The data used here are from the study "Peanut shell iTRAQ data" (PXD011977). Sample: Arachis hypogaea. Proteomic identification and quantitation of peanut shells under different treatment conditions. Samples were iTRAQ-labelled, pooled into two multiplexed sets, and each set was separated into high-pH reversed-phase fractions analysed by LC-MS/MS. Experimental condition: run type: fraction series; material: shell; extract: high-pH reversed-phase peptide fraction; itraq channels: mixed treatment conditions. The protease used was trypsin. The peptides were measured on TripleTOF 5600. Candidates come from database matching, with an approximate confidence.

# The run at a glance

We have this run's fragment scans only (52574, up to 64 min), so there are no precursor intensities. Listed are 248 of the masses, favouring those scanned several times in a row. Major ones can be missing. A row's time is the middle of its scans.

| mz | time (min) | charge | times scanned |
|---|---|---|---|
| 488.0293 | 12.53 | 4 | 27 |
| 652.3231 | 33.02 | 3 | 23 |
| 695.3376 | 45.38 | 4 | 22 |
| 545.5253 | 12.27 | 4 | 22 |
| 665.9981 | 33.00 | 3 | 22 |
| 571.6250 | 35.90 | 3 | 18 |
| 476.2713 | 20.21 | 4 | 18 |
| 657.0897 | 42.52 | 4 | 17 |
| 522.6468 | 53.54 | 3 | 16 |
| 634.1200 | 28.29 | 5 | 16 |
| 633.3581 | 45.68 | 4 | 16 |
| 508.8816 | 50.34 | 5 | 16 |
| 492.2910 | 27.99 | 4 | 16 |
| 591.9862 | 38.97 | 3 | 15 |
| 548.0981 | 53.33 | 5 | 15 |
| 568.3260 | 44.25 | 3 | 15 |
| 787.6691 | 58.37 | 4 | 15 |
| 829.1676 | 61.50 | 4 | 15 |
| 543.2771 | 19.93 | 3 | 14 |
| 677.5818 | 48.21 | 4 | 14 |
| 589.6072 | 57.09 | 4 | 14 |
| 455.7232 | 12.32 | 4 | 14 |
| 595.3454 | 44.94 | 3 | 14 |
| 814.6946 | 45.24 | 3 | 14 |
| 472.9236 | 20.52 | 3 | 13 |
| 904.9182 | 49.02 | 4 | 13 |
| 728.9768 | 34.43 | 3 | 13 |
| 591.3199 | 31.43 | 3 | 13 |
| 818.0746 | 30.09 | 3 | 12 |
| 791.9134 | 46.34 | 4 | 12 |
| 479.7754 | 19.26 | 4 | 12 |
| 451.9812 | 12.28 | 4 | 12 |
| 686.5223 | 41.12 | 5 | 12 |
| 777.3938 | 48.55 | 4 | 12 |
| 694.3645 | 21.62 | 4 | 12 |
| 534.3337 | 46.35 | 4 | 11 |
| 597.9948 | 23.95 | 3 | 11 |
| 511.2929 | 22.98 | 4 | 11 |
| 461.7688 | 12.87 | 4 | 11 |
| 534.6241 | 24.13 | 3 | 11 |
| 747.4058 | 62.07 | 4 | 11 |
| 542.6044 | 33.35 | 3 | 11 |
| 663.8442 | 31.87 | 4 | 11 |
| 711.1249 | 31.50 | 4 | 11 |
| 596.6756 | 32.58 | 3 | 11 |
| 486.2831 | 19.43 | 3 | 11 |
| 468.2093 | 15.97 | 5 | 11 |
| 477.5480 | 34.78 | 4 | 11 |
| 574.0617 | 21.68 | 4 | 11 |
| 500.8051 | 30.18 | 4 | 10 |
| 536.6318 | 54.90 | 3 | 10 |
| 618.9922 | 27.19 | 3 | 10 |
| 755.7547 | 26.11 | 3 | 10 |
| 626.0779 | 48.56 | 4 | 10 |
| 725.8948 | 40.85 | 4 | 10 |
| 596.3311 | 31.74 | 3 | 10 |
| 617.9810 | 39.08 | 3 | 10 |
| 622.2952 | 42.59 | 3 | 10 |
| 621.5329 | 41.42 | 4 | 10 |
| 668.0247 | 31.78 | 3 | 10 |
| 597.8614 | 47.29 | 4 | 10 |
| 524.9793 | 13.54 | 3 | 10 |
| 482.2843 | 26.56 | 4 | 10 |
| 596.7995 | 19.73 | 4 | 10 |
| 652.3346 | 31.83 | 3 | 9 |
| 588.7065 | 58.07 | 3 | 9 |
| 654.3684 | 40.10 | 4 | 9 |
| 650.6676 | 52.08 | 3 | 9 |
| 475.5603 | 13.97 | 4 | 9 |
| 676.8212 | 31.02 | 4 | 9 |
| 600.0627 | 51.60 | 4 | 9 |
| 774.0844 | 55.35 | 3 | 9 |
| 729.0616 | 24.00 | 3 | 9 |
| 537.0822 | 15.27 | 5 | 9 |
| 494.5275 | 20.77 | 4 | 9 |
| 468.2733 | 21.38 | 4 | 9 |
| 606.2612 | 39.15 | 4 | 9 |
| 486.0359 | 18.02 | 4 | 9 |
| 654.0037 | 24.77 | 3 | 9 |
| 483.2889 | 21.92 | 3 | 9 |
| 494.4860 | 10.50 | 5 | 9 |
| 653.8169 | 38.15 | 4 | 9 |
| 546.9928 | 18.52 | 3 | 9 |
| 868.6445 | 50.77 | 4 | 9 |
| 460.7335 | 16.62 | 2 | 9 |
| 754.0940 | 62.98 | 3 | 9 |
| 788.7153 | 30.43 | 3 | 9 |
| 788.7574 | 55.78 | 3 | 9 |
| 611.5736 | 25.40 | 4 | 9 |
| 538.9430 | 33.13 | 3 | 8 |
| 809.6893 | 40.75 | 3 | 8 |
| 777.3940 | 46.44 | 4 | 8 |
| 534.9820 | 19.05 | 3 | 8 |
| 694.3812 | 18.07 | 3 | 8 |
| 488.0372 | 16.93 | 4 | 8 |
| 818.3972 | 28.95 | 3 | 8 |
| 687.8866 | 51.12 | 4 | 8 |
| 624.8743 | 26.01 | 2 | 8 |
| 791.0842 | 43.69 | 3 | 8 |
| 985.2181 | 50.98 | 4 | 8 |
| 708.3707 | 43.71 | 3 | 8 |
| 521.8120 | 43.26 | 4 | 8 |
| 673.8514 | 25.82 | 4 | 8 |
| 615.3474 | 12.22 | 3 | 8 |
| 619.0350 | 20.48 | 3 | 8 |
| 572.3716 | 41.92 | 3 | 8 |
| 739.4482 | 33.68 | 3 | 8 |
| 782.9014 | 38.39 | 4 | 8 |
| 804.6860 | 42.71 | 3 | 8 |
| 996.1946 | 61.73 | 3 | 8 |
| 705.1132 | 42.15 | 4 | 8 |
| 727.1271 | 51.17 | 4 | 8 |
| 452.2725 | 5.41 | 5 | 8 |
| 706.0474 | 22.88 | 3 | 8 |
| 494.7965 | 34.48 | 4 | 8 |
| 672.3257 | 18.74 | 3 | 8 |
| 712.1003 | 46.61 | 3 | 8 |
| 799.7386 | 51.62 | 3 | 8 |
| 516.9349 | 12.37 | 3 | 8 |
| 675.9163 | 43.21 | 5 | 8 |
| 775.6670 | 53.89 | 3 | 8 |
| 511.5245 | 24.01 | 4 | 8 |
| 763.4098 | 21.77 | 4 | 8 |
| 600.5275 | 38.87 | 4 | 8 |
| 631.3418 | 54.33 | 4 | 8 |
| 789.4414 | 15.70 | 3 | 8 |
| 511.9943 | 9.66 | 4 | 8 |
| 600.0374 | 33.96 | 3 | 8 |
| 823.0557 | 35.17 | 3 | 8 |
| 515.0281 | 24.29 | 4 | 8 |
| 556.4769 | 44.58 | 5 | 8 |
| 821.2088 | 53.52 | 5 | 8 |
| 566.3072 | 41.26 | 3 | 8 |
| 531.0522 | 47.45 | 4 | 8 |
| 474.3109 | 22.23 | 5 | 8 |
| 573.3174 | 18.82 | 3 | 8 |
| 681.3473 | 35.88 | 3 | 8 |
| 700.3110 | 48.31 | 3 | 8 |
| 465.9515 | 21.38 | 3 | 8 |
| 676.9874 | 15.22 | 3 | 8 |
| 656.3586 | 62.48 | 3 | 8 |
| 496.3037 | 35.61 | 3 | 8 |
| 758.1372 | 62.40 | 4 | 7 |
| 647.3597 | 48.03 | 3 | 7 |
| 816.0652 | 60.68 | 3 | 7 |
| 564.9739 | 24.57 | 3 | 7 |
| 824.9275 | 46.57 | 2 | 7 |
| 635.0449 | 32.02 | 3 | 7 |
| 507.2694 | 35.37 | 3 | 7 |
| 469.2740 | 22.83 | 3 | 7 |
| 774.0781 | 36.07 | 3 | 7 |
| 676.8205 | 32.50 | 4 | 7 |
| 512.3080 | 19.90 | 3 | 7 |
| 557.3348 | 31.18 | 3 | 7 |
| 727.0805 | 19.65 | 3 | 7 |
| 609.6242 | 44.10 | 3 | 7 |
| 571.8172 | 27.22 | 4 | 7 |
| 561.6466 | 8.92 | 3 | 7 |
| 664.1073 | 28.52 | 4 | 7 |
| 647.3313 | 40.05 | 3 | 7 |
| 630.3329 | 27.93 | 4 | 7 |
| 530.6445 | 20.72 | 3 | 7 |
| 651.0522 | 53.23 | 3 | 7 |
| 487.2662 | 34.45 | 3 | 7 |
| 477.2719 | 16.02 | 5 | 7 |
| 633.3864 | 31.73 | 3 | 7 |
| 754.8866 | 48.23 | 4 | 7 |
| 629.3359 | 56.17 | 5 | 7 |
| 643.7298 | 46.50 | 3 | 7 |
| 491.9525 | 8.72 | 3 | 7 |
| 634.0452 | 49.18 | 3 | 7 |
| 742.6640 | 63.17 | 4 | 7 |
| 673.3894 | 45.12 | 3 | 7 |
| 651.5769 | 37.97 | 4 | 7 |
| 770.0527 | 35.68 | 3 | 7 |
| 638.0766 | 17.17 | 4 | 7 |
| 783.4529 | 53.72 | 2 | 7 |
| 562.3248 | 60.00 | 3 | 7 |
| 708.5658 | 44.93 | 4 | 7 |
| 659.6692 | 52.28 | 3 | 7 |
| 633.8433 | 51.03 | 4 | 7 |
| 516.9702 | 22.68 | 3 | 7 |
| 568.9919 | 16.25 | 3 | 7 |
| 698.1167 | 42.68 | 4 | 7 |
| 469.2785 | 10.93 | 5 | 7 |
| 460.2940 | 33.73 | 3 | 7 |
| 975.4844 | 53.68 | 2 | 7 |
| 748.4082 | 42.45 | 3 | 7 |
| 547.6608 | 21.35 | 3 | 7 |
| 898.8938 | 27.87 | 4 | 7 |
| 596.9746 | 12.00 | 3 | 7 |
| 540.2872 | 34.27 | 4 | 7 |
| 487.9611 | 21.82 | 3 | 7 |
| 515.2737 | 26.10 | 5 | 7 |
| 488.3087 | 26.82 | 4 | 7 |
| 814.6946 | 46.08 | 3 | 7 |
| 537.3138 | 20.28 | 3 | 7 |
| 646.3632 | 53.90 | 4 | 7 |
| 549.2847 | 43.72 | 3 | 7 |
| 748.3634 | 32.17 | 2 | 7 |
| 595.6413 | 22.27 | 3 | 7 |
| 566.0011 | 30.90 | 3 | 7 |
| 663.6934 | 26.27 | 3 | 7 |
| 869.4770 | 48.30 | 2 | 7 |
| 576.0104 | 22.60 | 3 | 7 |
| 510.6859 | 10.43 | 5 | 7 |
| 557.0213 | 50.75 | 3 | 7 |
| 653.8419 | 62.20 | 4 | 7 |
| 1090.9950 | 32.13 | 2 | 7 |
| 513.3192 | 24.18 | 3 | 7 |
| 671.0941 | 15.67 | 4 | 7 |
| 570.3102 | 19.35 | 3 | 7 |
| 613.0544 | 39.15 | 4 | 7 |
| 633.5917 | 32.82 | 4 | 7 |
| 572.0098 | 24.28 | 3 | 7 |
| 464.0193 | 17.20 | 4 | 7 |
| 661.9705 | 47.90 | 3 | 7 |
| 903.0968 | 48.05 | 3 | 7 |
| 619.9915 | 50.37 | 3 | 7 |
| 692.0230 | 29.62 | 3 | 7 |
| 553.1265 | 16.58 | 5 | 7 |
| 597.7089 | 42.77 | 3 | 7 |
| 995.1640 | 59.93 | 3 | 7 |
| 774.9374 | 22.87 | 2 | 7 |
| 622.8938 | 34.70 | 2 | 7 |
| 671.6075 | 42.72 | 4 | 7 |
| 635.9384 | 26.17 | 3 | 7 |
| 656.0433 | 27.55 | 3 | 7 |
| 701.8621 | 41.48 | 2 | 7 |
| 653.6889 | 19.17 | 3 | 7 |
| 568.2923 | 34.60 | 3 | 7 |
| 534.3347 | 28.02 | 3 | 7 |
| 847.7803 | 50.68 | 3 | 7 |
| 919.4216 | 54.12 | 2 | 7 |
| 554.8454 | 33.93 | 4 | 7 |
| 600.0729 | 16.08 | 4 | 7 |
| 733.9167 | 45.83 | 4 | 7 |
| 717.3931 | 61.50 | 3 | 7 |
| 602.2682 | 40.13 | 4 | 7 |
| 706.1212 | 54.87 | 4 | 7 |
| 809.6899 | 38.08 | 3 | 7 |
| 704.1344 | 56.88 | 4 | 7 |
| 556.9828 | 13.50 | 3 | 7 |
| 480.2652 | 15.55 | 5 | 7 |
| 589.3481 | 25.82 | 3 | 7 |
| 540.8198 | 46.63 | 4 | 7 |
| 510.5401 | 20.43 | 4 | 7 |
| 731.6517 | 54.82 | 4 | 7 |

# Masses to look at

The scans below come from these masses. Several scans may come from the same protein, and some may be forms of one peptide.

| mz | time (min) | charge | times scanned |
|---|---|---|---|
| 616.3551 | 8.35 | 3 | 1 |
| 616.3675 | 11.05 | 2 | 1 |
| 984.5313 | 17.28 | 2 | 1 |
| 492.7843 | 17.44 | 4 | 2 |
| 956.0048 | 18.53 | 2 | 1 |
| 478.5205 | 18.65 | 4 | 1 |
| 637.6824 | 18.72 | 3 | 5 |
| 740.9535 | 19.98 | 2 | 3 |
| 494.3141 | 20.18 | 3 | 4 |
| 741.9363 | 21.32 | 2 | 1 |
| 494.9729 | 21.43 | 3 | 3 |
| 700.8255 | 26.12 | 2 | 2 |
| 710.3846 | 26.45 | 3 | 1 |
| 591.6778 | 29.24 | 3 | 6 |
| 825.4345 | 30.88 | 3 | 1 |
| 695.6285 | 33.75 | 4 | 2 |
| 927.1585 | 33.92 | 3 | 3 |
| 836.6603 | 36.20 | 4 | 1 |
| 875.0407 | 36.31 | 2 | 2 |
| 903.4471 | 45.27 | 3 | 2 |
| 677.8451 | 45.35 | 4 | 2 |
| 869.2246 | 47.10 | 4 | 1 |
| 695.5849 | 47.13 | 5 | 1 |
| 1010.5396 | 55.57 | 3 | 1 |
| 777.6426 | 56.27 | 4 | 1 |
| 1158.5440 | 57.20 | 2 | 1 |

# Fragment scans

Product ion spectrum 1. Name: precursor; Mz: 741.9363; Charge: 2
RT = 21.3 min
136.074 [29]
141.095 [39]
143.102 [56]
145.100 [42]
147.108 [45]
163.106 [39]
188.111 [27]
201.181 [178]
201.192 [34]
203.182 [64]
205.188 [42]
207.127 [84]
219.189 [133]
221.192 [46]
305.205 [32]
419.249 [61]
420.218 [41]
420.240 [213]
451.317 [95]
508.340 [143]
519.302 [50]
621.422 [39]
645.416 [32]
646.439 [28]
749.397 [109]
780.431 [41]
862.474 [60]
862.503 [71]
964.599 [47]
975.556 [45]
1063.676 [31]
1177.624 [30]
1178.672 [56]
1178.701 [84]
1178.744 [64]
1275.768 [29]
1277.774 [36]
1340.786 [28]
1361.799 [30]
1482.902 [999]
Fragment assignments: 1482.902 = parent, 420.240 = b1, 508.340 = y2, 749.397 = b4, 451.317 = y1, 862.474 = b5, 519.302 = b2, 964.599 = y6, 975.556 = b6, 621.422 = y3, 1063.676 = y7
Suggested sequence: [+304.2054]-DVTELIGK[+304.2054]
Assignment confidence: confident
Protein: Cysteine synthase (Ahy_A09g044323, A0A445BK32)

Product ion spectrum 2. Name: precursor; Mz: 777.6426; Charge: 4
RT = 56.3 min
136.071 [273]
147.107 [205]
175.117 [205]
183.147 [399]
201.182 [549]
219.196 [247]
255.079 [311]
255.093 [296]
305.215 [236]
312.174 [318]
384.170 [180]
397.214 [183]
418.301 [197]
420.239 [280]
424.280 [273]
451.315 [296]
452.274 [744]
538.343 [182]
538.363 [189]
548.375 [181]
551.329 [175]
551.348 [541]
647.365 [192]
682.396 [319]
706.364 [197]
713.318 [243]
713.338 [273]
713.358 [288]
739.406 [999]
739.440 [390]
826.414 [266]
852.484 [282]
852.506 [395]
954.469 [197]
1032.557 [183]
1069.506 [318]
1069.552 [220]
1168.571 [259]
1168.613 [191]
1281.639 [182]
Fragment assignments: 739.406 = b4, 452.274 = b1, 551.348 = b2, 852.506 = b5, 682.396 = b3, 312.174 = y2, 1069.506 = y9, 713.338 = y6, 424.280 = a1, 826.414 = y7, 1168.571 = y10, 175.117 = y1, 954.469 = y8, 1281.639 = y11
Suggested sequence: [+304.2054]-FVMGLFESPLADNTLVDQLGSQEHR
Assignment confidence: confident
Protein: Beta-glucosidase (Ahy_A10g047128, A0A445B1N9)

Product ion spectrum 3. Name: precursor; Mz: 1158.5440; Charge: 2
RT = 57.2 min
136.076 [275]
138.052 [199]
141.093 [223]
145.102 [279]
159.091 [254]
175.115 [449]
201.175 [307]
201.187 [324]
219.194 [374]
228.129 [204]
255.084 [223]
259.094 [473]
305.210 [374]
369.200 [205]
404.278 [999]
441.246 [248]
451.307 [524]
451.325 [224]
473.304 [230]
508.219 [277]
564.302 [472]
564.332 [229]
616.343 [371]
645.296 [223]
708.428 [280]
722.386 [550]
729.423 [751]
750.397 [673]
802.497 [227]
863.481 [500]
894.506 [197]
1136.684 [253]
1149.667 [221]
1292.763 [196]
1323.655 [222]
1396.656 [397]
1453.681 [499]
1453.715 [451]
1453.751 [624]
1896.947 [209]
Fragment assignments: 404.278 = b1, 729.423 = y7, 750.397 = b3, 722.386 = a3, 863.481 = b4, 1453.681 = y14, 564.302 = b2, 1396.656 = y13, 616.343 = y6, 159.091 = immonium W
Suggested sequence: [+304.2054]-VC[+57.0215]WIGGC[+57.0215]FTSDIAAAIDR
Assignment confidence: fairly confident
Protein: Subtilisin-like protease SBT1.7 (Ahy_A08g038924, A0A445BUN6)

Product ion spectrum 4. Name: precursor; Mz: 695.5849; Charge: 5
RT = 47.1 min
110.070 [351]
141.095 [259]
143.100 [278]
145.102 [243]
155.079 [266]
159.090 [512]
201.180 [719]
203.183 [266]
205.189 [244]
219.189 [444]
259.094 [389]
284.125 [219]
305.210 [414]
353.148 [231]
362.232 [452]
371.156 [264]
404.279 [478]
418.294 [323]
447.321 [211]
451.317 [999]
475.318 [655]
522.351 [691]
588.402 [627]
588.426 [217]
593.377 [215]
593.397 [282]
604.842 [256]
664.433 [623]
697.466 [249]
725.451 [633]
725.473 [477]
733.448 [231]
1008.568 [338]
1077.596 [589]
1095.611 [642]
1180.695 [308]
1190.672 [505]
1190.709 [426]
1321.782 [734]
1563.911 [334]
Fragment assignments: 451.317 = y1, 1321.782 = b10, 522.351 = y2, 475.318 = b2, 1095.611 = b8, 725.451 = b4, 588.402 = b3, 664.433 = y4, 1077.596 = b8-H2O, 1190.672 = b9-H2O, 362.232 = b1, 305.210 = intact tag, 110.070 = immonium H, 1008.568 = b7, 1563.911 = b12, 593.397 = y3, 371.156 = int PGES, 604.842 = b9^2, 697.466 = a4, 284.125 = int PGE, 447.321 = a2
Suggested sequence: [+304.2054]-GLIHPGESILIEPTSGNTGIGLAFMAAAK[+304.2054]
Assignment confidence: fairly confident
Protein: Cysteine synthase (Ahy_A09g044323, A0A445BK32)

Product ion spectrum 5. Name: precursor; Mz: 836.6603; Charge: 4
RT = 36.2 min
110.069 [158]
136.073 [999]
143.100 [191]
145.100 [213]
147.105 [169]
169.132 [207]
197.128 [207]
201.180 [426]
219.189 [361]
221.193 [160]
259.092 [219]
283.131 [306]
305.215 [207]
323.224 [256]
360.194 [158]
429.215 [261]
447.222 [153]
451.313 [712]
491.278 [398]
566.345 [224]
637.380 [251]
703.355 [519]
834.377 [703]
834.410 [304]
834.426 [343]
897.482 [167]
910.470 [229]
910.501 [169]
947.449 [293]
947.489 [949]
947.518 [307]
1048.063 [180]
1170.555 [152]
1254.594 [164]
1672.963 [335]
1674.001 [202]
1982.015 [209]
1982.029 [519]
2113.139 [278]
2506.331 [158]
Fragment assignments: 136.073 = immonium Y, 947.489 = b6, 451.313 = y1, 703.355 = b4, 491.278 = b2, 834.410 = b5, 637.380 = y3, 910.470 = y6, 566.345 = y2, 1254.594 = y9, 360.194 = int PVY, 447.222 = y6-NH3^2
Suggested sequence: [+304.2054]-GEPDMIPVYSVGPMVNVDQTN[+0.9840]GTAN[+0.9840]K[+304.2054]
Assignment confidence: fairly confident
Protein: UDP-glycosyltransferases domain-containing protein (Ahy_B04g073250, A0A444ZPY6)

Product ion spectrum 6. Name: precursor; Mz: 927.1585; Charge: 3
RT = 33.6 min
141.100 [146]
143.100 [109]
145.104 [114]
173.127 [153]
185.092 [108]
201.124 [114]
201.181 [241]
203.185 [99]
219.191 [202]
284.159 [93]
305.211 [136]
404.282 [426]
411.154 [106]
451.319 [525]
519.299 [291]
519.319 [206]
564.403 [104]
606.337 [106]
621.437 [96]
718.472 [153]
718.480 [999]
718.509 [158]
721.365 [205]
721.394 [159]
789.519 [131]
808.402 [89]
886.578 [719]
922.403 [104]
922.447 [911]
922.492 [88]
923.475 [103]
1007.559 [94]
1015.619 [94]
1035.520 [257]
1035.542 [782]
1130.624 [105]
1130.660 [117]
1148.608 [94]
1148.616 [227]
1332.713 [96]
Fragment assignments: 718.480 = y4, 922.447 = b6, 886.578 = y6, 451.319 = y1, 404.282 = b1, 519.299 = b2, 1035.520 = b7, 721.365 = b4, 173.127 = int TV-CO, 305.211 = intact tag, 789.519 = y5, 201.124 = int TV, 606.337 = b3, 1130.624 = y8, 564.403 = y2, 1332.713 = b10-H2O, 1148.608 = b8, 1015.619 = y7, 808.402 = b5
Suggested sequence: [+304.2054]-VDSN[+0.9840]SNLLTTVTVDEPAPGLK[+304.2054]
Assignment confidence: confident
Protein: Mitochondrial outer membrane protein porin (Ahy_A03g010952, A0A445DP69)

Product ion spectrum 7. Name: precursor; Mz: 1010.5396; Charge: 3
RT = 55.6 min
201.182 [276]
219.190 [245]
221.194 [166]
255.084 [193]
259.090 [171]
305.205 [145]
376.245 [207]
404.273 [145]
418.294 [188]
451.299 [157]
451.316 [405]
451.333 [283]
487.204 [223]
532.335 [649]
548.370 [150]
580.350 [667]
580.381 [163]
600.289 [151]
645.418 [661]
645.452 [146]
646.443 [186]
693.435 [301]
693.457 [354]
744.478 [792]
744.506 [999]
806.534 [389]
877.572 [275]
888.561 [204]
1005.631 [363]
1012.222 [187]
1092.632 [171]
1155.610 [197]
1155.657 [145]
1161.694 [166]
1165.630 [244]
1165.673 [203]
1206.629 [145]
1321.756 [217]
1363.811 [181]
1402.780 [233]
Fragment assignments: 744.506 = b5, 580.350 = y2, 645.418 = b4, 532.335 = b3, 451.316 = y1, 806.534 = y4, 1005.631 = y6, 693.435 = y3, 877.572 = y5, 1402.780 = b13-H2O, 376.245 = b1, 888.561 = b7, 1161.694 = y8, 1206.629 = b11
Suggested sequence: [+304.2054]-AGVLVGSGM[+15.9949]GGLTVFSDGVQALIEK[+304.2054]
Assignment confidence: confident
Protein: 3-oxoacyl-[acyl-carrier-protein] synthase I, chloroplastic (Ahy_A03g010415, A0A445DMI3)

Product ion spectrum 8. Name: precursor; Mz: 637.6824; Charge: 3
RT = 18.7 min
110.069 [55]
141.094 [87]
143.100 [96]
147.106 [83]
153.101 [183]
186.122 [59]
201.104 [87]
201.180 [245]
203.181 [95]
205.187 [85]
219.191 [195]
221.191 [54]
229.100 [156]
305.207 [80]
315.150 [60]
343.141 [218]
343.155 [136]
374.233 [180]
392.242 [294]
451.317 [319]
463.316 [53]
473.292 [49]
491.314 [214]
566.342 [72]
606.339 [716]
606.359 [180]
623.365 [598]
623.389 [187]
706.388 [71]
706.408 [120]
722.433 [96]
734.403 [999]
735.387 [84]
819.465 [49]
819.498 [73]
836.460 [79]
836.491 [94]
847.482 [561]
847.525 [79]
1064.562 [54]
Fragment assignments: 734.403 = b4, 606.339 = b3, 623.365 = y3, 847.482 = b5, 451.317 = y1, 392.242 = b1, 343.141 = int PMN, 491.314 = b2, 229.100 = int PM, 722.433 = y4, 836.491 = y5, 201.104 = int PM-CO, 566.342 = y2, 1064.562 = y7, 463.316 = a2, 819.465 = y5-NH3
Suggested sequence: [+304.2054]-SVDQLPMNVGDK[+304.2054]
Assignment confidence: confident
Protein: a variant or close relative of Beta-glucosidase (Ahy_A10g047128, A0A445B1N9)

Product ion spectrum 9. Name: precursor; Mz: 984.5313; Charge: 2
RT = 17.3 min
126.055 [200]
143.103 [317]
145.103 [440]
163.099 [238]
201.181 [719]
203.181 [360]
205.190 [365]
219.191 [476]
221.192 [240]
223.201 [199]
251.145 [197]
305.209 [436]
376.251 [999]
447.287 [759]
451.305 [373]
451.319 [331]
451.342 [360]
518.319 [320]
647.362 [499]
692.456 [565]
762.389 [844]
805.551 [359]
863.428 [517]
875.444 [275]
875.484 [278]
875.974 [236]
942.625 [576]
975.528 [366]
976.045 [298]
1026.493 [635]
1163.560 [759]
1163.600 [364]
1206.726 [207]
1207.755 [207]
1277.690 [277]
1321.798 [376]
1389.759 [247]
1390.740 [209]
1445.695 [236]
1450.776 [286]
Fragment assignments: 376.251 = b1, 762.389 = b5, 447.287 = b2, 1163.560 = b8, 1026.493 = b7, 692.456 = y3, 863.428 = b6, 647.362 = b4, 305.209 = intact tag, 805.551 = y4, 451.319 = y1, 518.319 = b3, 976.045 = parent-NH3^2, 1450.776 = y9, 1389.759 = b10, 1206.726 = y7
Suggested sequence: [+304.2054]-AAAEDTYHILQK[+304.2054]
Assignment confidence: confident
Protein: Outer envelope pore protein (Ahy_B08g094190, A0A444Y893)

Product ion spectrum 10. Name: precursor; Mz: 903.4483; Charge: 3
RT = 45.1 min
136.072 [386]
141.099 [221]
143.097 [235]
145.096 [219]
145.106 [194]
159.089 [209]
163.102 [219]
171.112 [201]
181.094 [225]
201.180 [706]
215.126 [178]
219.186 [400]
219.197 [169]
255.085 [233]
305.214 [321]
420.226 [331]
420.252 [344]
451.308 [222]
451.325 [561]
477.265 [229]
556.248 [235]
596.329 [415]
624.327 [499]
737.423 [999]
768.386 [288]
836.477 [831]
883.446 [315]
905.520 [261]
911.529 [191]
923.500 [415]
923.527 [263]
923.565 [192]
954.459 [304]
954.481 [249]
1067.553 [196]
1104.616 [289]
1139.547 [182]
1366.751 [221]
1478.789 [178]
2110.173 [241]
Fragment assignments: 737.423 = b4, 836.477 = b5, 451.325 = y1, 624.327 = b3, 596.329 = a3, 420.252 = b1, 305.214 = intact tag, 883.446 = y5, 954.459 = y6, 923.527 = b6, 905.520 = b6-H2O, 477.265 = b2, 1067.553 = y7, 1478.789 = b11
Suggested sequence: [+304.2054]-DGFLVSPTLEDYLADDSDK[+304.2054]
Assignment confidence: confident
Protein: Glutathione hydrolase (Ahy_B05g074679, A0A444YZH6)

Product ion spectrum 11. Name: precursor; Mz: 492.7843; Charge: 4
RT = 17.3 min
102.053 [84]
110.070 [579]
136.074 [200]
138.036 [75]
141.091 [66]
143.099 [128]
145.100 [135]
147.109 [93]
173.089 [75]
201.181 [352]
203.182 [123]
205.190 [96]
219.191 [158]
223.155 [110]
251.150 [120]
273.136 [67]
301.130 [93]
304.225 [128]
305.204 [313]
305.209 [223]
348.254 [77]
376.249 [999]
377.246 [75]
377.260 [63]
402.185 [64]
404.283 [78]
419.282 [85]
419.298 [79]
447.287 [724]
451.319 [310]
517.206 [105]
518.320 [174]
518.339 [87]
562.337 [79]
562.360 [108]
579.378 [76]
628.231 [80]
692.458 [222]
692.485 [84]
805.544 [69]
The same neutral mass as scan 9, at another charge and at about the same time. Recurring here: that scan's b1, b2, b3, y1, y3 and y4.
Fragment assignments: 376.249 = b1, 447.287 = b2, 110.070 = immonium H, 451.319 = y1, 692.458 = y3, 136.074 = immonium Y, 518.320 = b3, 251.150 = int HI, 223.155 = int HI-CO, 517.206 = int DTYH, 301.130 = int YH, 419.298 = a2, 348.254 = a1, 579.378 = y2, 805.544 = y4, 273.136 = int YH-CO
Suggested sequence: [+304.2054]-AAAEDTYHILQK[+304.2054]
Assignment confidence: confident
Protein: Outer envelope pore protein (Ahy_B08g094190, A0A444Y893)

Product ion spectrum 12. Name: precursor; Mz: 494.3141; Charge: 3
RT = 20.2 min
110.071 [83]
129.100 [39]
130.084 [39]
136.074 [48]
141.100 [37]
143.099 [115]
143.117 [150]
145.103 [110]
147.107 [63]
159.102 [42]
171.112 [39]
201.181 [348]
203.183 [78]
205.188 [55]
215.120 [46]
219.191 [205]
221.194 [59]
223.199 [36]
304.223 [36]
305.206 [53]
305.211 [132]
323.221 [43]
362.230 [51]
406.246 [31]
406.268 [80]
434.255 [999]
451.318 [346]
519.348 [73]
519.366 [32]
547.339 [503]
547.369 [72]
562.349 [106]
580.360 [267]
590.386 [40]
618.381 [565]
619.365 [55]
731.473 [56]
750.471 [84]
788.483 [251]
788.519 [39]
Fragment assignments: 434.255 = b1, 618.381 = b3, 547.339 = b2, 451.318 = y1, 580.360 = y2, 788.483 = b5, 143.117 = int LG-CO, 305.211 = intact tag, 562.349 = y2-H2O, 750.471 = y4, 519.348 = a2, 590.386 = a3, 171.112 = int LG
Suggested sequence: [+304.2054]-EIALGLEK[+304.2054]
Assignment confidence: leaning
Alternative assignments: [+304.2054]-ELALGLEK[+304.2054] (doubtful)
Mass alone cannot separate the I and L versions.
Protein: Glycosyltransferase (Ahy_B03g062857, A0A444ZVQ8)

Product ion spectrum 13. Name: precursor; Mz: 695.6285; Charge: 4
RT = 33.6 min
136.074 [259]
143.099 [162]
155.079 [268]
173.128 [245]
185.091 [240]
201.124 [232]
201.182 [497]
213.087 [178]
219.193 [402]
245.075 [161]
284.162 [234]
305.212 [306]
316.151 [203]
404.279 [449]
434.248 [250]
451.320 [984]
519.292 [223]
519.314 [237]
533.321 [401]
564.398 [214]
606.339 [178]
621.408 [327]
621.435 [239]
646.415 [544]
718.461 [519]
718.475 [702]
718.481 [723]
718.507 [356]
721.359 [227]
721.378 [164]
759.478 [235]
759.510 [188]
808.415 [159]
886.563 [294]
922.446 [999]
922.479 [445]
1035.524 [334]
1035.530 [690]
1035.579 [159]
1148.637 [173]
Same neutral mass as scan 6, at another charge and at about the same time. The peaks in common include that scan's b4, b5, b6, b7, y1, y2, y4 and y6.
Fragment assignments: 922.446 = b6, 451.320 = y1, 718.475 = y4, 404.279 = b1, 1035.524 = b7, 305.212 = intact tag, 886.563 = y6, 621.435 = y3, 519.314 = b2, 721.359 = b4, 564.398 = y2, 316.151 = int TVD, 606.339 = b3, 808.415 = b5
Suggested sequence: [+304.2054]-VDSN[+0.9840]SNLLTTVTVDEPAPGLK[+304.2054]
Assignment confidence: leaning
Alternative assignments: [+304.2054]-VDSNSN[+0.9840]LLTTVTVDEPAPGLK[+304.2054] (doubtful)
Positional isomers that this scan does not fully resolve.
Protein: Mitochondrial outer membrane protein porin (Ahy_A03g010952, A0A445DP69)

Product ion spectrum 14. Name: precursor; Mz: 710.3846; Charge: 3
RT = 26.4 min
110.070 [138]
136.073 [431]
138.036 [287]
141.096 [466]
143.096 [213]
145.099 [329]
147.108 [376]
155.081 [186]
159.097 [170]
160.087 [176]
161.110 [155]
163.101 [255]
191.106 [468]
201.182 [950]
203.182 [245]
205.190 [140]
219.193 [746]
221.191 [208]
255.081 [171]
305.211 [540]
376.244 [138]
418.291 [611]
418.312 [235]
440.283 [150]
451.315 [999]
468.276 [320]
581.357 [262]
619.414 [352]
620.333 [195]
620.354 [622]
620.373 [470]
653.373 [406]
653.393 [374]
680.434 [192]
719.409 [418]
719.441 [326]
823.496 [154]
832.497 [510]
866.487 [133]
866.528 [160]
Fragment assignments: 451.315 = y1, 620.354 = b3, 418.291 = b1, 305.211 = intact tag, 832.497 = b5, 719.409 = b4, 653.373 = y3, 823.496 = y5
Suggested sequence: [+304.2054]-ISDVLSDNASGISDK[+304.2054]
Assignment confidence: fairly confident
Protein: a variant or close relative of Glycosyltransferase (Ahy_B03g062857, A0A444ZVQ8)

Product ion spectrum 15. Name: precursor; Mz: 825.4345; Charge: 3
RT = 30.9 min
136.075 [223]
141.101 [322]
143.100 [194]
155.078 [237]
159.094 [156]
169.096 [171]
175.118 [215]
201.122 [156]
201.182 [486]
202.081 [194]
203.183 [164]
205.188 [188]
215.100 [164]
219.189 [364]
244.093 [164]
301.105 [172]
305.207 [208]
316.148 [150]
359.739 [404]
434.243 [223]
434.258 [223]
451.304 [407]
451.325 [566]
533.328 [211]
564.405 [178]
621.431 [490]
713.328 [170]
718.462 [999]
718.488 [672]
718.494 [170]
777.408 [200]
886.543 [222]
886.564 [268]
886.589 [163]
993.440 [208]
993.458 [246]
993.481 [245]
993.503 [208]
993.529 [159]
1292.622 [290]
Compared with scan 6, the neutral mass is about 305.17 Da lighter. The peaks in common include scan 6's y1, y2, y4 and y6.
Fragment assignments: 718.488 = y4, 451.325 = y1, 621.431 = y3, 359.739 = y4^2, 886.564 = y6, 564.405 = y2, 215.100 = b2
Suggested sequence: VDSNSNLLTTVTVDEPAPGLK[+304.2054]
Assignment confidence: fairly confident
Protein: Mitochondrial outer membrane protein porin (Ahy_A03g010952, A0A445DP69)

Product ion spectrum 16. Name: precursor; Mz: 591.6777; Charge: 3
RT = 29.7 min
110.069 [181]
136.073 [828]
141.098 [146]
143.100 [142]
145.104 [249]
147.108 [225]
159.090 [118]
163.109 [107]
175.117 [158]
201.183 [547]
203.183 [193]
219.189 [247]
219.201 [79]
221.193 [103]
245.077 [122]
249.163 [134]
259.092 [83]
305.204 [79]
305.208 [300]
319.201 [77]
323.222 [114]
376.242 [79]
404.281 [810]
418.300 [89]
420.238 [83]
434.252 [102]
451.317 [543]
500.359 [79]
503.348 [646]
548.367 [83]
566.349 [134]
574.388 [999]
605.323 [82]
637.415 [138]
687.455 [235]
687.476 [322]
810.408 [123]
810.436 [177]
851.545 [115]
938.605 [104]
Fragment assignments: no ion series assigned
Suggested sequence: no confident match

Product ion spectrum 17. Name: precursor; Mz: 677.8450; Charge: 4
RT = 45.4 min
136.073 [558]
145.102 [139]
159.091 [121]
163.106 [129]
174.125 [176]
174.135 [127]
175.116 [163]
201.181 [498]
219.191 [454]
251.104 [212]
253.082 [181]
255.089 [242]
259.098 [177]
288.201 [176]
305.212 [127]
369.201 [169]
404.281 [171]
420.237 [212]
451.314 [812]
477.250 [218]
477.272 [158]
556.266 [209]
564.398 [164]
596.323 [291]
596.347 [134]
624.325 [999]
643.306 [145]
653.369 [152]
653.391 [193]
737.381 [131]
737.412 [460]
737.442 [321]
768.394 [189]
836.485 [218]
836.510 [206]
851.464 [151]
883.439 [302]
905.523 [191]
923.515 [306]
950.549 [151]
The same neutral mass as scan 10, in a different charge state and at about the same time. Shared peaks include that scan's b3, b4, b5, b6, y1 and y5.
Fragment assignments: 624.325 = b3, 451.314 = y1, 136.073 = immonium Y, 737.412 = b4, 923.515 = b6, 883.439 = y5, 596.323 = a3, 477.250 = b2, 836.485 = b5, 420.237 = b1, 768.394 = y4, 653.369 = y3, 305.212 = intact tag
Suggested sequence: [+304.2054]-DGFLVSPTLEDYLADDSDK[+304.2054]
Assignment confidence: confident
Protein: Glutathione hydrolase (Ahy_B05g074679, A0A444YZH6)

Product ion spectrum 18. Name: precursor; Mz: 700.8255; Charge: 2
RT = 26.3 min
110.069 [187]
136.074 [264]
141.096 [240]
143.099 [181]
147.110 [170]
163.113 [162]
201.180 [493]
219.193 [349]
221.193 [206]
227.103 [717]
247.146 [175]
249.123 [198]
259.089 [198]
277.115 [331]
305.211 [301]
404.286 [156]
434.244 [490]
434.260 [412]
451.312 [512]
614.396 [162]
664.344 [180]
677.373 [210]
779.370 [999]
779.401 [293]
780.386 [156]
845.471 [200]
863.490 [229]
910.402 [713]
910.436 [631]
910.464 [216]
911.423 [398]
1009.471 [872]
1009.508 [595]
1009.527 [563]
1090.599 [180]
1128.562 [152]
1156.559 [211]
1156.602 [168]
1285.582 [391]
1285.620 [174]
Fragment assignments: 779.370 = b4, 1009.471 = b6, 227.103 = y2-H2O, 910.402 = b5, 434.260 = b1, 1285.582 = b8, 305.211 = intact tag, 1156.559 = b7, 664.344 = b3
Suggested sequence: [+304.2054]-ETEN[+0.9840]MVFEP
Assignment confidence: confident
Protein: Cysteine synthase (Ahy_A09g044323, A0A445BK32)

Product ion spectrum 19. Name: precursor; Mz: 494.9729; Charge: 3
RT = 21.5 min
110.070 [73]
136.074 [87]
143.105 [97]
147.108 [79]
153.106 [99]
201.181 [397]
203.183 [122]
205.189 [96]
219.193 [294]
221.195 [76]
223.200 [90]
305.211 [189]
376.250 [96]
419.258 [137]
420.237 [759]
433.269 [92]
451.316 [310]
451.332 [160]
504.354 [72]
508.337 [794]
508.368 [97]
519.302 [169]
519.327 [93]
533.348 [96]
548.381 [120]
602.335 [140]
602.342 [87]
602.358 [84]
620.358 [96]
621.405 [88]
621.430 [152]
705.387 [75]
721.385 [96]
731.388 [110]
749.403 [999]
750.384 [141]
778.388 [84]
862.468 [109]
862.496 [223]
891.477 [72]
The same neutral mass as scan 1, in a different charge state and at about the same time. Shared peaks include that scan's b1, b2, b4, y1, y2 and y3.
Fragment assignments: 749.403 = b4, 508.337 = y2, 420.237 = b1, 451.316 = y1, 862.496 = b5, 305.211 = intact tag, 519.302 = b2, 621.430 = y3, 731.388 = b4-H2O, 620.358 = b3, 602.342 = b3-H2O
Suggested sequence: [+304.2054]-DVTELIGK[+304.2054]
Assignment confidence: confident
Protein: Cysteine synthase (Ahy_A09g044323, A0A445BK32)

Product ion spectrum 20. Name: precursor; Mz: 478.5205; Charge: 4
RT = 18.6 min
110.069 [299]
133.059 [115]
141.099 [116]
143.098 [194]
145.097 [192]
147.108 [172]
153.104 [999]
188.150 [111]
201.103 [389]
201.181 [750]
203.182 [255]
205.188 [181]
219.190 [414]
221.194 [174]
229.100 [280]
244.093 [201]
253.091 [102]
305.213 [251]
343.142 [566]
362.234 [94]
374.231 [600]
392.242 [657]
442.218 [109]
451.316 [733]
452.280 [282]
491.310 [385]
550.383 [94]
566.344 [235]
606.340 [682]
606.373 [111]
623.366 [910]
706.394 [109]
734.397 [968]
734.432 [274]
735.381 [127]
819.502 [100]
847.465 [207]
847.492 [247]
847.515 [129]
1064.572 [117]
Same neutral mass as scan 8, in a different charge state and at about the same time. Recurring here: that scan's b2, b3, b4, b5, y1, y2, y3 and y7.
Fragment assignments: 734.397 = b4, 623.366 = y3, 451.316 = y1, 606.340 = b3, 392.242 = b1, 343.142 = int PMN, 491.310 = b2, 305.213 = intact tag, 847.492 = b5, 566.344 = y2, 1064.572 = y7
Suggested sequence: [+304.2054]-SVDQLPMNVGDK[+304.2054]
Assignment confidence: confident
Protein: a variant or close relative of Beta-glucosidase (Ahy_A10g047128, A0A445B1N9)

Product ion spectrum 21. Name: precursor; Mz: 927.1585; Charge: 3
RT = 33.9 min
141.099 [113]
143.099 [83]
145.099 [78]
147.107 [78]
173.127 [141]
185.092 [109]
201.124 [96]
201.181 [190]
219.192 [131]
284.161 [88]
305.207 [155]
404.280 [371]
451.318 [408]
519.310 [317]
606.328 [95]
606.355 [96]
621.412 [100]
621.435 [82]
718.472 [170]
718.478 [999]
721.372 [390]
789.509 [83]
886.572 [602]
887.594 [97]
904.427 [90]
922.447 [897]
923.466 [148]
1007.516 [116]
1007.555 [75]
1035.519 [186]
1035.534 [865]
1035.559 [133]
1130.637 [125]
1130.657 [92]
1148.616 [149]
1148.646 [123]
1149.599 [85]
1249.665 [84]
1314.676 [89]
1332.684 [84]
Same precursor as scan 6 and at about the same time. Recurring here: scan 6's b6, b7, b8, y1, y4, y5, y6 and y8.
Fragment assignments: 718.478 = y4, 922.447 = b6, 886.572 = y6, 451.318 = y1, 721.372 = b4, 404.280 = b1, 519.310 = b2, 1035.519 = b7, 1148.616 = b8, 173.127 = int TV-CO, 1130.637 = y8, 621.412 = y3, 606.355 = y9-H2O^2, 201.124 = int TV, 904.427 = b6-H2O, 1249.665 = b9, 1332.684 = b10-H2O, 789.509 = y5
Suggested sequence: [+304.2054]-VDSN[+0.9840]SNLLTTVTVDEPAPGLK[+304.2054]
Assignment confidence: fairly confident
Alternative assignments: [+304.2054]-VDSNSN[+0.9840]LLTTVTVDEPAPGLK[+304.2054] (doubtful)
Positional isomers that this scan does not fully resolve.
Protein: Mitochondrial outer membrane protein porin (Ahy_A03g010952, A0A445DP69)

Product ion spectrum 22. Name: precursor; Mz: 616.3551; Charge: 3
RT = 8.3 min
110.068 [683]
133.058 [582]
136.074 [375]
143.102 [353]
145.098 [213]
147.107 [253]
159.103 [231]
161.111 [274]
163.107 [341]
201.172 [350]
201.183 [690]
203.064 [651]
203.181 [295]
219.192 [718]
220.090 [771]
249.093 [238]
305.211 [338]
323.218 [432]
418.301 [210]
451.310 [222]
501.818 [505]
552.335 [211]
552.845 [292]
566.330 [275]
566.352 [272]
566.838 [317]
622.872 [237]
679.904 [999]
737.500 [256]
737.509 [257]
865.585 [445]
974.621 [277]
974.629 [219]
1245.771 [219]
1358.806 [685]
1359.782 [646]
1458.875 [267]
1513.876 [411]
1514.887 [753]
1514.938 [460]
Fragment assignments: 679.904 = b6^2, 220.090 = y2, 1514.887 = b8, 1358.806 = b6, 203.064 = y2-NH3, 501.818 = b3^2, 865.585 = b2, 305.211 = intact tag, 566.330 = b4^2, 737.509 = b1, 622.872 = b5^2, 974.629 = a3
Suggested sequence: [+304.2054]-K[+304.2054]QHEINVGISN
Assignment confidence: confident
Protein: 3-oxoacyl-[acyl-carrier-protein] synthase I, chloroplastic (Ahy_A03g010415, A0A445DMI3)

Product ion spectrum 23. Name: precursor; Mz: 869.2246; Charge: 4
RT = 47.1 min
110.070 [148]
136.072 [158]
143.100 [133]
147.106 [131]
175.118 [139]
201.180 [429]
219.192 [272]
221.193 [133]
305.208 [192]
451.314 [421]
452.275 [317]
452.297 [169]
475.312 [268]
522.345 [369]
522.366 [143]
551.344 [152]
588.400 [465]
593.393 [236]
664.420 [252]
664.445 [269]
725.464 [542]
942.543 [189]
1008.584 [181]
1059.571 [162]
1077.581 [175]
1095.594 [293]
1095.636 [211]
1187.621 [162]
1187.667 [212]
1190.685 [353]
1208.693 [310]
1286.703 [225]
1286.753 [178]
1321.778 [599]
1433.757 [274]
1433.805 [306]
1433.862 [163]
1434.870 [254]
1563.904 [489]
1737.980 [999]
Same neutral mass as scan 4, at another charge and at about the same time. Shared peaks include scan 4's b7, b8, b10, b12, y1, y2, y3 and y4.
Fragment assignments: 1321.778 = b10, 725.464 = b4, 1563.904 = b12, 588.400 = b3, 451.314 = y1, 522.345 = y2, 1190.685 = b9-H2O, 1208.693 = b9, 1095.594 = b8, 475.312 = b2, 1434.870 = b11, 664.420 = y4, 593.393 = y3, 942.543 = y6, 1008.584 = b7, 1077.581 = b8-H2O, 110.070 = immonium H
Suggested sequence: [+304.2054]-GLIHPGESILIEPTSGNTGIGLAFMAAAK[+304.2054]
Assignment confidence: confident
Protein: Cysteine synthase (Ahy_A09g044323, A0A445BK32)

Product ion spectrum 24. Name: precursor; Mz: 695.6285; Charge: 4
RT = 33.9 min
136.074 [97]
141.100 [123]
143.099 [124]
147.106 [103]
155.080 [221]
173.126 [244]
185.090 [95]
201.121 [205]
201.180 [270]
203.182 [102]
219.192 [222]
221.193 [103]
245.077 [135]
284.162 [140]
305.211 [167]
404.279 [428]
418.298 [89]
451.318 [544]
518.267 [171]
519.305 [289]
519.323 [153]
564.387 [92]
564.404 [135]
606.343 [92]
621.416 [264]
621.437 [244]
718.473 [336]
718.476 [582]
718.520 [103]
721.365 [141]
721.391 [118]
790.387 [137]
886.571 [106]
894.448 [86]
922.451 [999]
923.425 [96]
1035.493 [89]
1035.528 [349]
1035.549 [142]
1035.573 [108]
Same neutral mass as scan 6, in a different charge state and at about the same time. Shared peaks include scan 6's b3, b4, b6, b7, y1, y2, y4 and y6.
Fragment assignments: 922.451 = b6, 718.476 = y4, 451.318 = y1, 404.279 = b1, 1035.528 = b7, 519.305 = b2, 621.416 = y3, 155.080 = int PG, 305.211 = intact tag, 721.365 = b4, 790.387 = b5-H2O, 245.077 = int DE, 564.404 = y2, 886.571 = y6, 606.343 = b3, 894.448 = a6
Suggested sequence: [+304.2054]-VDSN[+0.9840]SNLLTTVTVDEPAPGLK[+304.2054]
Assignment confidence: fairly confident
Protein: Mitochondrial outer membrane protein porin (Ahy_A03g010952, A0A445DP69)

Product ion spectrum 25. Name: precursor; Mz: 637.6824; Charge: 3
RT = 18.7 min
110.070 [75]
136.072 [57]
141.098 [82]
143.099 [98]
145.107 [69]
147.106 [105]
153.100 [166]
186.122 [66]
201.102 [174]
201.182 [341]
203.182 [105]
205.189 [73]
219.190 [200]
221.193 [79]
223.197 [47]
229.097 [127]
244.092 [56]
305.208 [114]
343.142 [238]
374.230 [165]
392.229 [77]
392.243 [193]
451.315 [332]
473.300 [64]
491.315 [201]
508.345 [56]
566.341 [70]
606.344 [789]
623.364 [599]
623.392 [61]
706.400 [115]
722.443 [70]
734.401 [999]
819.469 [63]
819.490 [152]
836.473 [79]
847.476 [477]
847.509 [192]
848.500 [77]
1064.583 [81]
Same precursor as scan 8 and at about the same time. The peaks in common include that scan's b4, b5, y1, y2, y3, y4, y5 and y7.
Fragment assignments: 734.401 = b4, 606.344 = b3, 623.364 = y3, 847.476 = b5, 451.315 = y1, 343.142 = int PMN, 491.315 = b2, 392.243 = b1, 819.490 = a5, 706.400 = a4, 1064.583 = y7, 836.473 = y5, 722.443 = y4, 566.341 = y2, 473.300 = b2-H2O, 244.092 = int DQ
Suggested sequence: [+304.2054]-SVDQLPMNVGDK[+304.2054]
Assignment confidence: confident
Protein: a variant or close relative of Beta-glucosidase (Ahy_A10g047128, A0A445B1N9)

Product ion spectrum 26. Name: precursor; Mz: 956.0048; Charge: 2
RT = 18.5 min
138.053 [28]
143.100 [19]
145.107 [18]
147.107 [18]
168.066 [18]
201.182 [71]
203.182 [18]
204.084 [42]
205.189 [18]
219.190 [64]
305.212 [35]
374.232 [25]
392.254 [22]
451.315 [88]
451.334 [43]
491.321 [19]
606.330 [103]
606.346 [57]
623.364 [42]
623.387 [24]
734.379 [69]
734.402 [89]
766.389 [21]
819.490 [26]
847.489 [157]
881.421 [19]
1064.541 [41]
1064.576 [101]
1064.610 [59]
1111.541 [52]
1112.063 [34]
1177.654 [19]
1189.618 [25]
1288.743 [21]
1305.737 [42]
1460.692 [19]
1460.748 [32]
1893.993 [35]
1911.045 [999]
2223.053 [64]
Same neutral mass as scan 8, at another charge and at about the same time. Shared peaks include that scan's b2, b3, b4, b5, y1, y3 and y7.
Fragment assignments: 1911.045 = parent, 847.489 = b5, 1064.576 = y7, 734.402 = b4, 451.315 = y1, 606.346 = b3, 623.364 = y3, 1305.737 = y9, 305.212 = intact tag, 1460.748 = b11, 819.490 = a5, 1189.618 = b8, 1177.654 = y8, 491.321 = b2
Suggested sequence: [+304.2054]-SVDQLPMNVGDK[+304.2054]
Assignment confidence: confident
Protein: a variant or close relative of Beta-glucosidase (Ahy_A10g047128, A0A445B1N9)

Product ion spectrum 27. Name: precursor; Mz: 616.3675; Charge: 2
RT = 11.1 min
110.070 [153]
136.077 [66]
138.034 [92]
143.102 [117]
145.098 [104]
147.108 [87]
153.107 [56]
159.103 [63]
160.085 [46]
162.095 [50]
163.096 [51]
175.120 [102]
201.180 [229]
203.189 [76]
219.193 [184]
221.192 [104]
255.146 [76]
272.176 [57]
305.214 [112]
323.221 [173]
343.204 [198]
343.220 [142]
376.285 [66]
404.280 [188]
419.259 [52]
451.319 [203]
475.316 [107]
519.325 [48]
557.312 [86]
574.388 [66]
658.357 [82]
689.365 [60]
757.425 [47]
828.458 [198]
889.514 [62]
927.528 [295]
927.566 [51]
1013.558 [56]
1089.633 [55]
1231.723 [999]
Fragment assignments: 828.458 = y8, 343.204 = y3, 404.280 = b1, 305.214 = intact tag, 475.316 = b2, 175.120 = y1, 557.312 = y5, 658.357 = y6, 255.146 = y2-NH3, 574.388 = b3, 376.285 = a1, 889.514 = b6, 272.176 = y2, 757.425 = y7
Suggested sequence: [+304.2054]-VAVTVDAPR
Assignment confidence: confident
Protein: Inosine nucleosidase (Ahy_A10g046771, A0A445B0J8)

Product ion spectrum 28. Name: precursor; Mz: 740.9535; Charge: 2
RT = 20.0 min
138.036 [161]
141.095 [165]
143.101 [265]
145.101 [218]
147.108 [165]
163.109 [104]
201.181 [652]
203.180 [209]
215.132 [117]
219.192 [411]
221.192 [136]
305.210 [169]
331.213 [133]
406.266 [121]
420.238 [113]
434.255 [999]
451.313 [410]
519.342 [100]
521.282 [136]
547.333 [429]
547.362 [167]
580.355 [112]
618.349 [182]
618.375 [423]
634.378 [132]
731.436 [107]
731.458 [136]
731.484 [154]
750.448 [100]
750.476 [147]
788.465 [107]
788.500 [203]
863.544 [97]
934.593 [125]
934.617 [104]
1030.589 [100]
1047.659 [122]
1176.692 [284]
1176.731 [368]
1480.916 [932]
Fragment assignments: 434.255 = b1, 1480.916 = parent, 547.333 = b2, 618.375 = b3, 451.313 = y1, 305.210 = intact tag, 750.476 = y4, 731.458 = b4, 934.593 = y6, 1047.659 = y7, 406.266 = a1, 580.355 = y2, 788.465 = b5, 1030.589 = b7, 519.342 = a2, 863.544 = y5
Suggested sequence: [+304.2054]-EIALGLEK[+304.2054]
Assignment confidence: leaning
Alternative assignments: [+304.2054]-ELALGLEK[+304.2054] (doubtful)
Mass alone cannot separate the I and L versions.
Protein: Glycosyltransferase (Ahy_B03g062857, A0A444ZVQ8)

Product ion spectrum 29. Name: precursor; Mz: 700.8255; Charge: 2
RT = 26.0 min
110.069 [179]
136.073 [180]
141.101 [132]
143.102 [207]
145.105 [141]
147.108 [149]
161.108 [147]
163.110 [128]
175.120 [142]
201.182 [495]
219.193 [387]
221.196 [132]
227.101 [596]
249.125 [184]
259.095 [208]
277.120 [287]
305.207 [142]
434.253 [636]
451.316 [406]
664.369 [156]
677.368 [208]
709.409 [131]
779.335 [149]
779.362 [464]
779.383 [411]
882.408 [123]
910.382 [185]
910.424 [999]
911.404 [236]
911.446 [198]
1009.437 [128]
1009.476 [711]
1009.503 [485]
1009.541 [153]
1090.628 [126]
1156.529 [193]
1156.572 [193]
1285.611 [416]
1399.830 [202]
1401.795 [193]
Same precursor as scan 18 and at about the same time. The peaks in common include that scan's b1, b4 and b6.
Fragment assignments: 910.424 = b5, 1009.476 = b6, 434.253 = b1, 227.101 = y2-H2O, 779.362 = b4, 1285.611 = b8, 1156.529 = b7, 882.408 = a5
Suggested sequence: [+304.2054]-ETEN[+0.9840]MVFEP
Assignment confidence: fairly confident
Protein: Cysteine synthase (Ahy_A09g044323, A0A445BK32)

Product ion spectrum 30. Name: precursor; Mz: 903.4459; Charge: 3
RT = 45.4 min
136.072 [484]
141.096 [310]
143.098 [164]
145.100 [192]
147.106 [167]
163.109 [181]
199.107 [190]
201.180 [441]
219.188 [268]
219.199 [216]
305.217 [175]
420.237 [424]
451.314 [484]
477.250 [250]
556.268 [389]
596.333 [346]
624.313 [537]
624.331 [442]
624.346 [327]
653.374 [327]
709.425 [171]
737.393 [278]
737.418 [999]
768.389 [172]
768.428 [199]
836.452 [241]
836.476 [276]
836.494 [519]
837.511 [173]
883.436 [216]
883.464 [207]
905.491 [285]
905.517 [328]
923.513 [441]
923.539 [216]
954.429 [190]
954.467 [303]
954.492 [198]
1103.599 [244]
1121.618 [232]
The same precursor as scan 10 and at about the same time. The peaks in common include that scan's b3, b4, b5, b6, y1, y5 and y6.
Fragment assignments: 737.418 = b4, 451.314 = y1, 624.331 = b3, 923.513 = b6, 420.237 = b1, 596.333 = a3, 653.374 = y3, 954.467 = y6, 905.491 = b6-H2O, 836.476 = b5, 1103.599 = b8-H2O, 1121.618 = b8, 883.436 = y5, 199.107 = int PT, 768.389 = y4
Suggested sequence: [+304.2054]-DGFLVSPTLEDYLADDSDK[+304.2054]
Assignment confidence: confident
Protein: Glutathione hydrolase (Ahy_B05g074679, A0A444YZH6)

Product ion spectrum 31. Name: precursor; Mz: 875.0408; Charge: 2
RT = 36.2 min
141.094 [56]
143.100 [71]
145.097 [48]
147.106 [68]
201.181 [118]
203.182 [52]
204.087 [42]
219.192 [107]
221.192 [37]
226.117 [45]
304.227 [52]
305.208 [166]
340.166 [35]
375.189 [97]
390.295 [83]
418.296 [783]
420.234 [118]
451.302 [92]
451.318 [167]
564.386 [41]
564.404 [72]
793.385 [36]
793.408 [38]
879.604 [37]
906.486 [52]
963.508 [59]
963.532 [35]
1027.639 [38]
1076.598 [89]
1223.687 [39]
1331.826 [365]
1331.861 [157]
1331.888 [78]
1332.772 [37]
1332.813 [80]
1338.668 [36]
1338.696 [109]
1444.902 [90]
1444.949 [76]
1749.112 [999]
Fragment assignments: 1749.112 = parent, 418.296 = b1, 1331.826 = y9, 451.318 = y1, 390.295 = a1, 564.404 = y2
Suggested sequence: [+304.2054]-LPQNLTTLLK[+304.2054]
Assignment confidence: fairly confident
Protein: Glycosyltransferase (Ahy_B03g062857, A0A444ZVQ8)

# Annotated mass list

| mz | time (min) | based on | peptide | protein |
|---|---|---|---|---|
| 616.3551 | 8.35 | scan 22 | [+304.2054]-K[+304.2054]QHEINVGISN | 3-oxoacyl-[acyl-carrier-protein] synthase I, chloroplastic (A0A445DMI3) |
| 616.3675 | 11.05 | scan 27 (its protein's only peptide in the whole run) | [+304.2054]-VAVTVDAPR | Inosine nucleosidase (A0A445B0J8) (rests on one peptide) |
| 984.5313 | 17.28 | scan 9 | [+304.2054]-AAAEDTYHILQK[+304.2054] | Outer envelope pore protein (A0A444Y893) |
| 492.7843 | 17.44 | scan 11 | [+304.2054]-AAAEDTYHILQK[+304.2054] | Outer envelope pore protein (A0A444Y893) |
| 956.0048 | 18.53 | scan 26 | [+304.2054]-SVDQLPMNVGDK[+304.2054] | a variant or close relative of Beta-glucosidase (A0A445B1N9) |
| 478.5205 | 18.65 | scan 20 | [+304.2054]-SVDQLPMNVGDK[+304.2054] | a variant or close relative of Beta-glucosidase (A0A445B1N9) |
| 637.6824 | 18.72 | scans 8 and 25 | [+304.2054]-SVDQLPMNVGDK[+304.2054] | a variant or close relative of Beta-glucosidase (A0A445B1N9) |
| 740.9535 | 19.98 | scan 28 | [+304.2054]-EIALGLEK[+304.2054] (I or L uncertain) | Glycosyltransferase (A0A444ZVQ8) |
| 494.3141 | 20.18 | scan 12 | [+304.2054]-EIALGLEK[+304.2054] (I or L uncertain) | Glycosyltransferase (A0A444ZVQ8) |
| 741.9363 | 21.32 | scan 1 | [+304.2054]-DVTELIGK[+304.2054] | Cysteine synthase (A0A445BK32) |
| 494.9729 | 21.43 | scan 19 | [+304.2054]-DVTELIGK[+304.2054] | Cysteine synthase (A0A445BK32) |
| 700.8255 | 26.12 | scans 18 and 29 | [+304.2054]-ETEN[+0.9840]MVFEP | Cysteine synthase (A0A445BK32) |
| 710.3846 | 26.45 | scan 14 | [+304.2054]-ISDVLSDNASGISDK[+304.2054] | a variant or close relative of Glycosyltransferase (A0A444ZVQ8) |
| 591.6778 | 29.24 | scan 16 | unknown | - |
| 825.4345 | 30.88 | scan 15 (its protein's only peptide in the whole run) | VDSNSNLLTTVTVDEPAPGLK[+304.2054] | Mitochondrial outer membrane protein porin (A0A445DP69) (rests on one peptide) |
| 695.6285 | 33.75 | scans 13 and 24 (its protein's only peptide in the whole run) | [+304.2054]-VDSN[+0.9840]SNLLTTVTVDEPAPGLK[+304.2054] | Mitochondrial outer membrane protein porin (A0A445DP69) (rests on one peptide) |
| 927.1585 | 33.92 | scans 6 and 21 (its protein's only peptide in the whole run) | [+304.2054]-VDSN[+0.9840]SNLLTTVTVDEPAPGLK[+304.2054] | Mitochondrial outer membrane protein porin (A0A445DP69) (rests on one peptide) |
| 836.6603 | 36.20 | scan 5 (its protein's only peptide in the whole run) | [+304.2054]-GEPDMIPVYSVGPMVNVDQTN[+0.9840]GTAN[+0.9840]K[+304.2054] | UDP-glycosyltransferases domain-containing protein (A0A444ZPY6) (rests on one peptide) |
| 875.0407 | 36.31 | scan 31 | [+304.2054]-LPQNLTTLLK[+304.2054] | Glycosyltransferase (A0A444ZVQ8) |
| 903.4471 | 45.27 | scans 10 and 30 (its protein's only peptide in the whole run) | [+304.2054]-DGFLVSPTLEDYLADDSDK[+304.2054] | Glutathione hydrolase (A0A444YZH6) (rests on one peptide) |
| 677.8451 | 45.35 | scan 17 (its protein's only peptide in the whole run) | [+304.2054]-DGFLVSPTLEDYLADDSDK[+304.2054] | Glutathione hydrolase (A0A444YZH6) (rests on one peptide) |
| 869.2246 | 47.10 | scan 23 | [+304.2054]-GLIHPGESILIEPTSGNTGIGLAFMAAAK[+304.2054] | Cysteine synthase (A0A445BK32) |
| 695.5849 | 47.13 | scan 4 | [+304.2054]-GLIHPGESILIEPTSGNTGIGLAFMAAAK[+304.2054] | Cysteine synthase (A0A445BK32) |
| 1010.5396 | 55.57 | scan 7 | [+304.2054]-AGVLVGSGM[+15.9949]GGLTVFSDGVQALIEK[+304.2054] | 3-oxoacyl-[acyl-carrier-protein] synthase I, chloroplastic (A0A445DMI3) |
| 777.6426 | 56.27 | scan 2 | [+304.2054]-FVMGLFESPLADNTLVDQLGSQEHR | Beta-glucosidase (A0A445B1N9) |
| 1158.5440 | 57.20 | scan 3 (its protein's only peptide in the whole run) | [+304.2054]-VC[+57.0215]WIGGC[+57.0215]FTSDIAAAIDR | Subtilisin-like protease SBT1.7 (A0A445BUN6) (rests on one peptide) |

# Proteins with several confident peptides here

- Scans 1, 4, 18, 19, 23 and 29: 3 peptides of Cysteine synthase (Ahy_A09g044323, A0A445BK32). These scans cover residues 11-18, 64-92 and 317-325 of its 325 residues.
- Scans 2, 8, 20, 25 and 26: 2 peptides of Beta-glucosidase (Ahy_A10g047128, A0A445B1N9) or of its close relatives.
- Scans 7 and 22: 2 peptides of 3-oxoacyl-[acyl-carrier-protein] synthase I, chloroplastic (Ahy_A03g010415, A0A445DMI3). These scans cover residues 158-182 and 442-452 of its 470 residues.
- Scans 12, 14, 28 and 31: 3 peptides of Glycosyltransferase (Ahy_B03g062857, A0A444ZVQ8) or of its close relatives.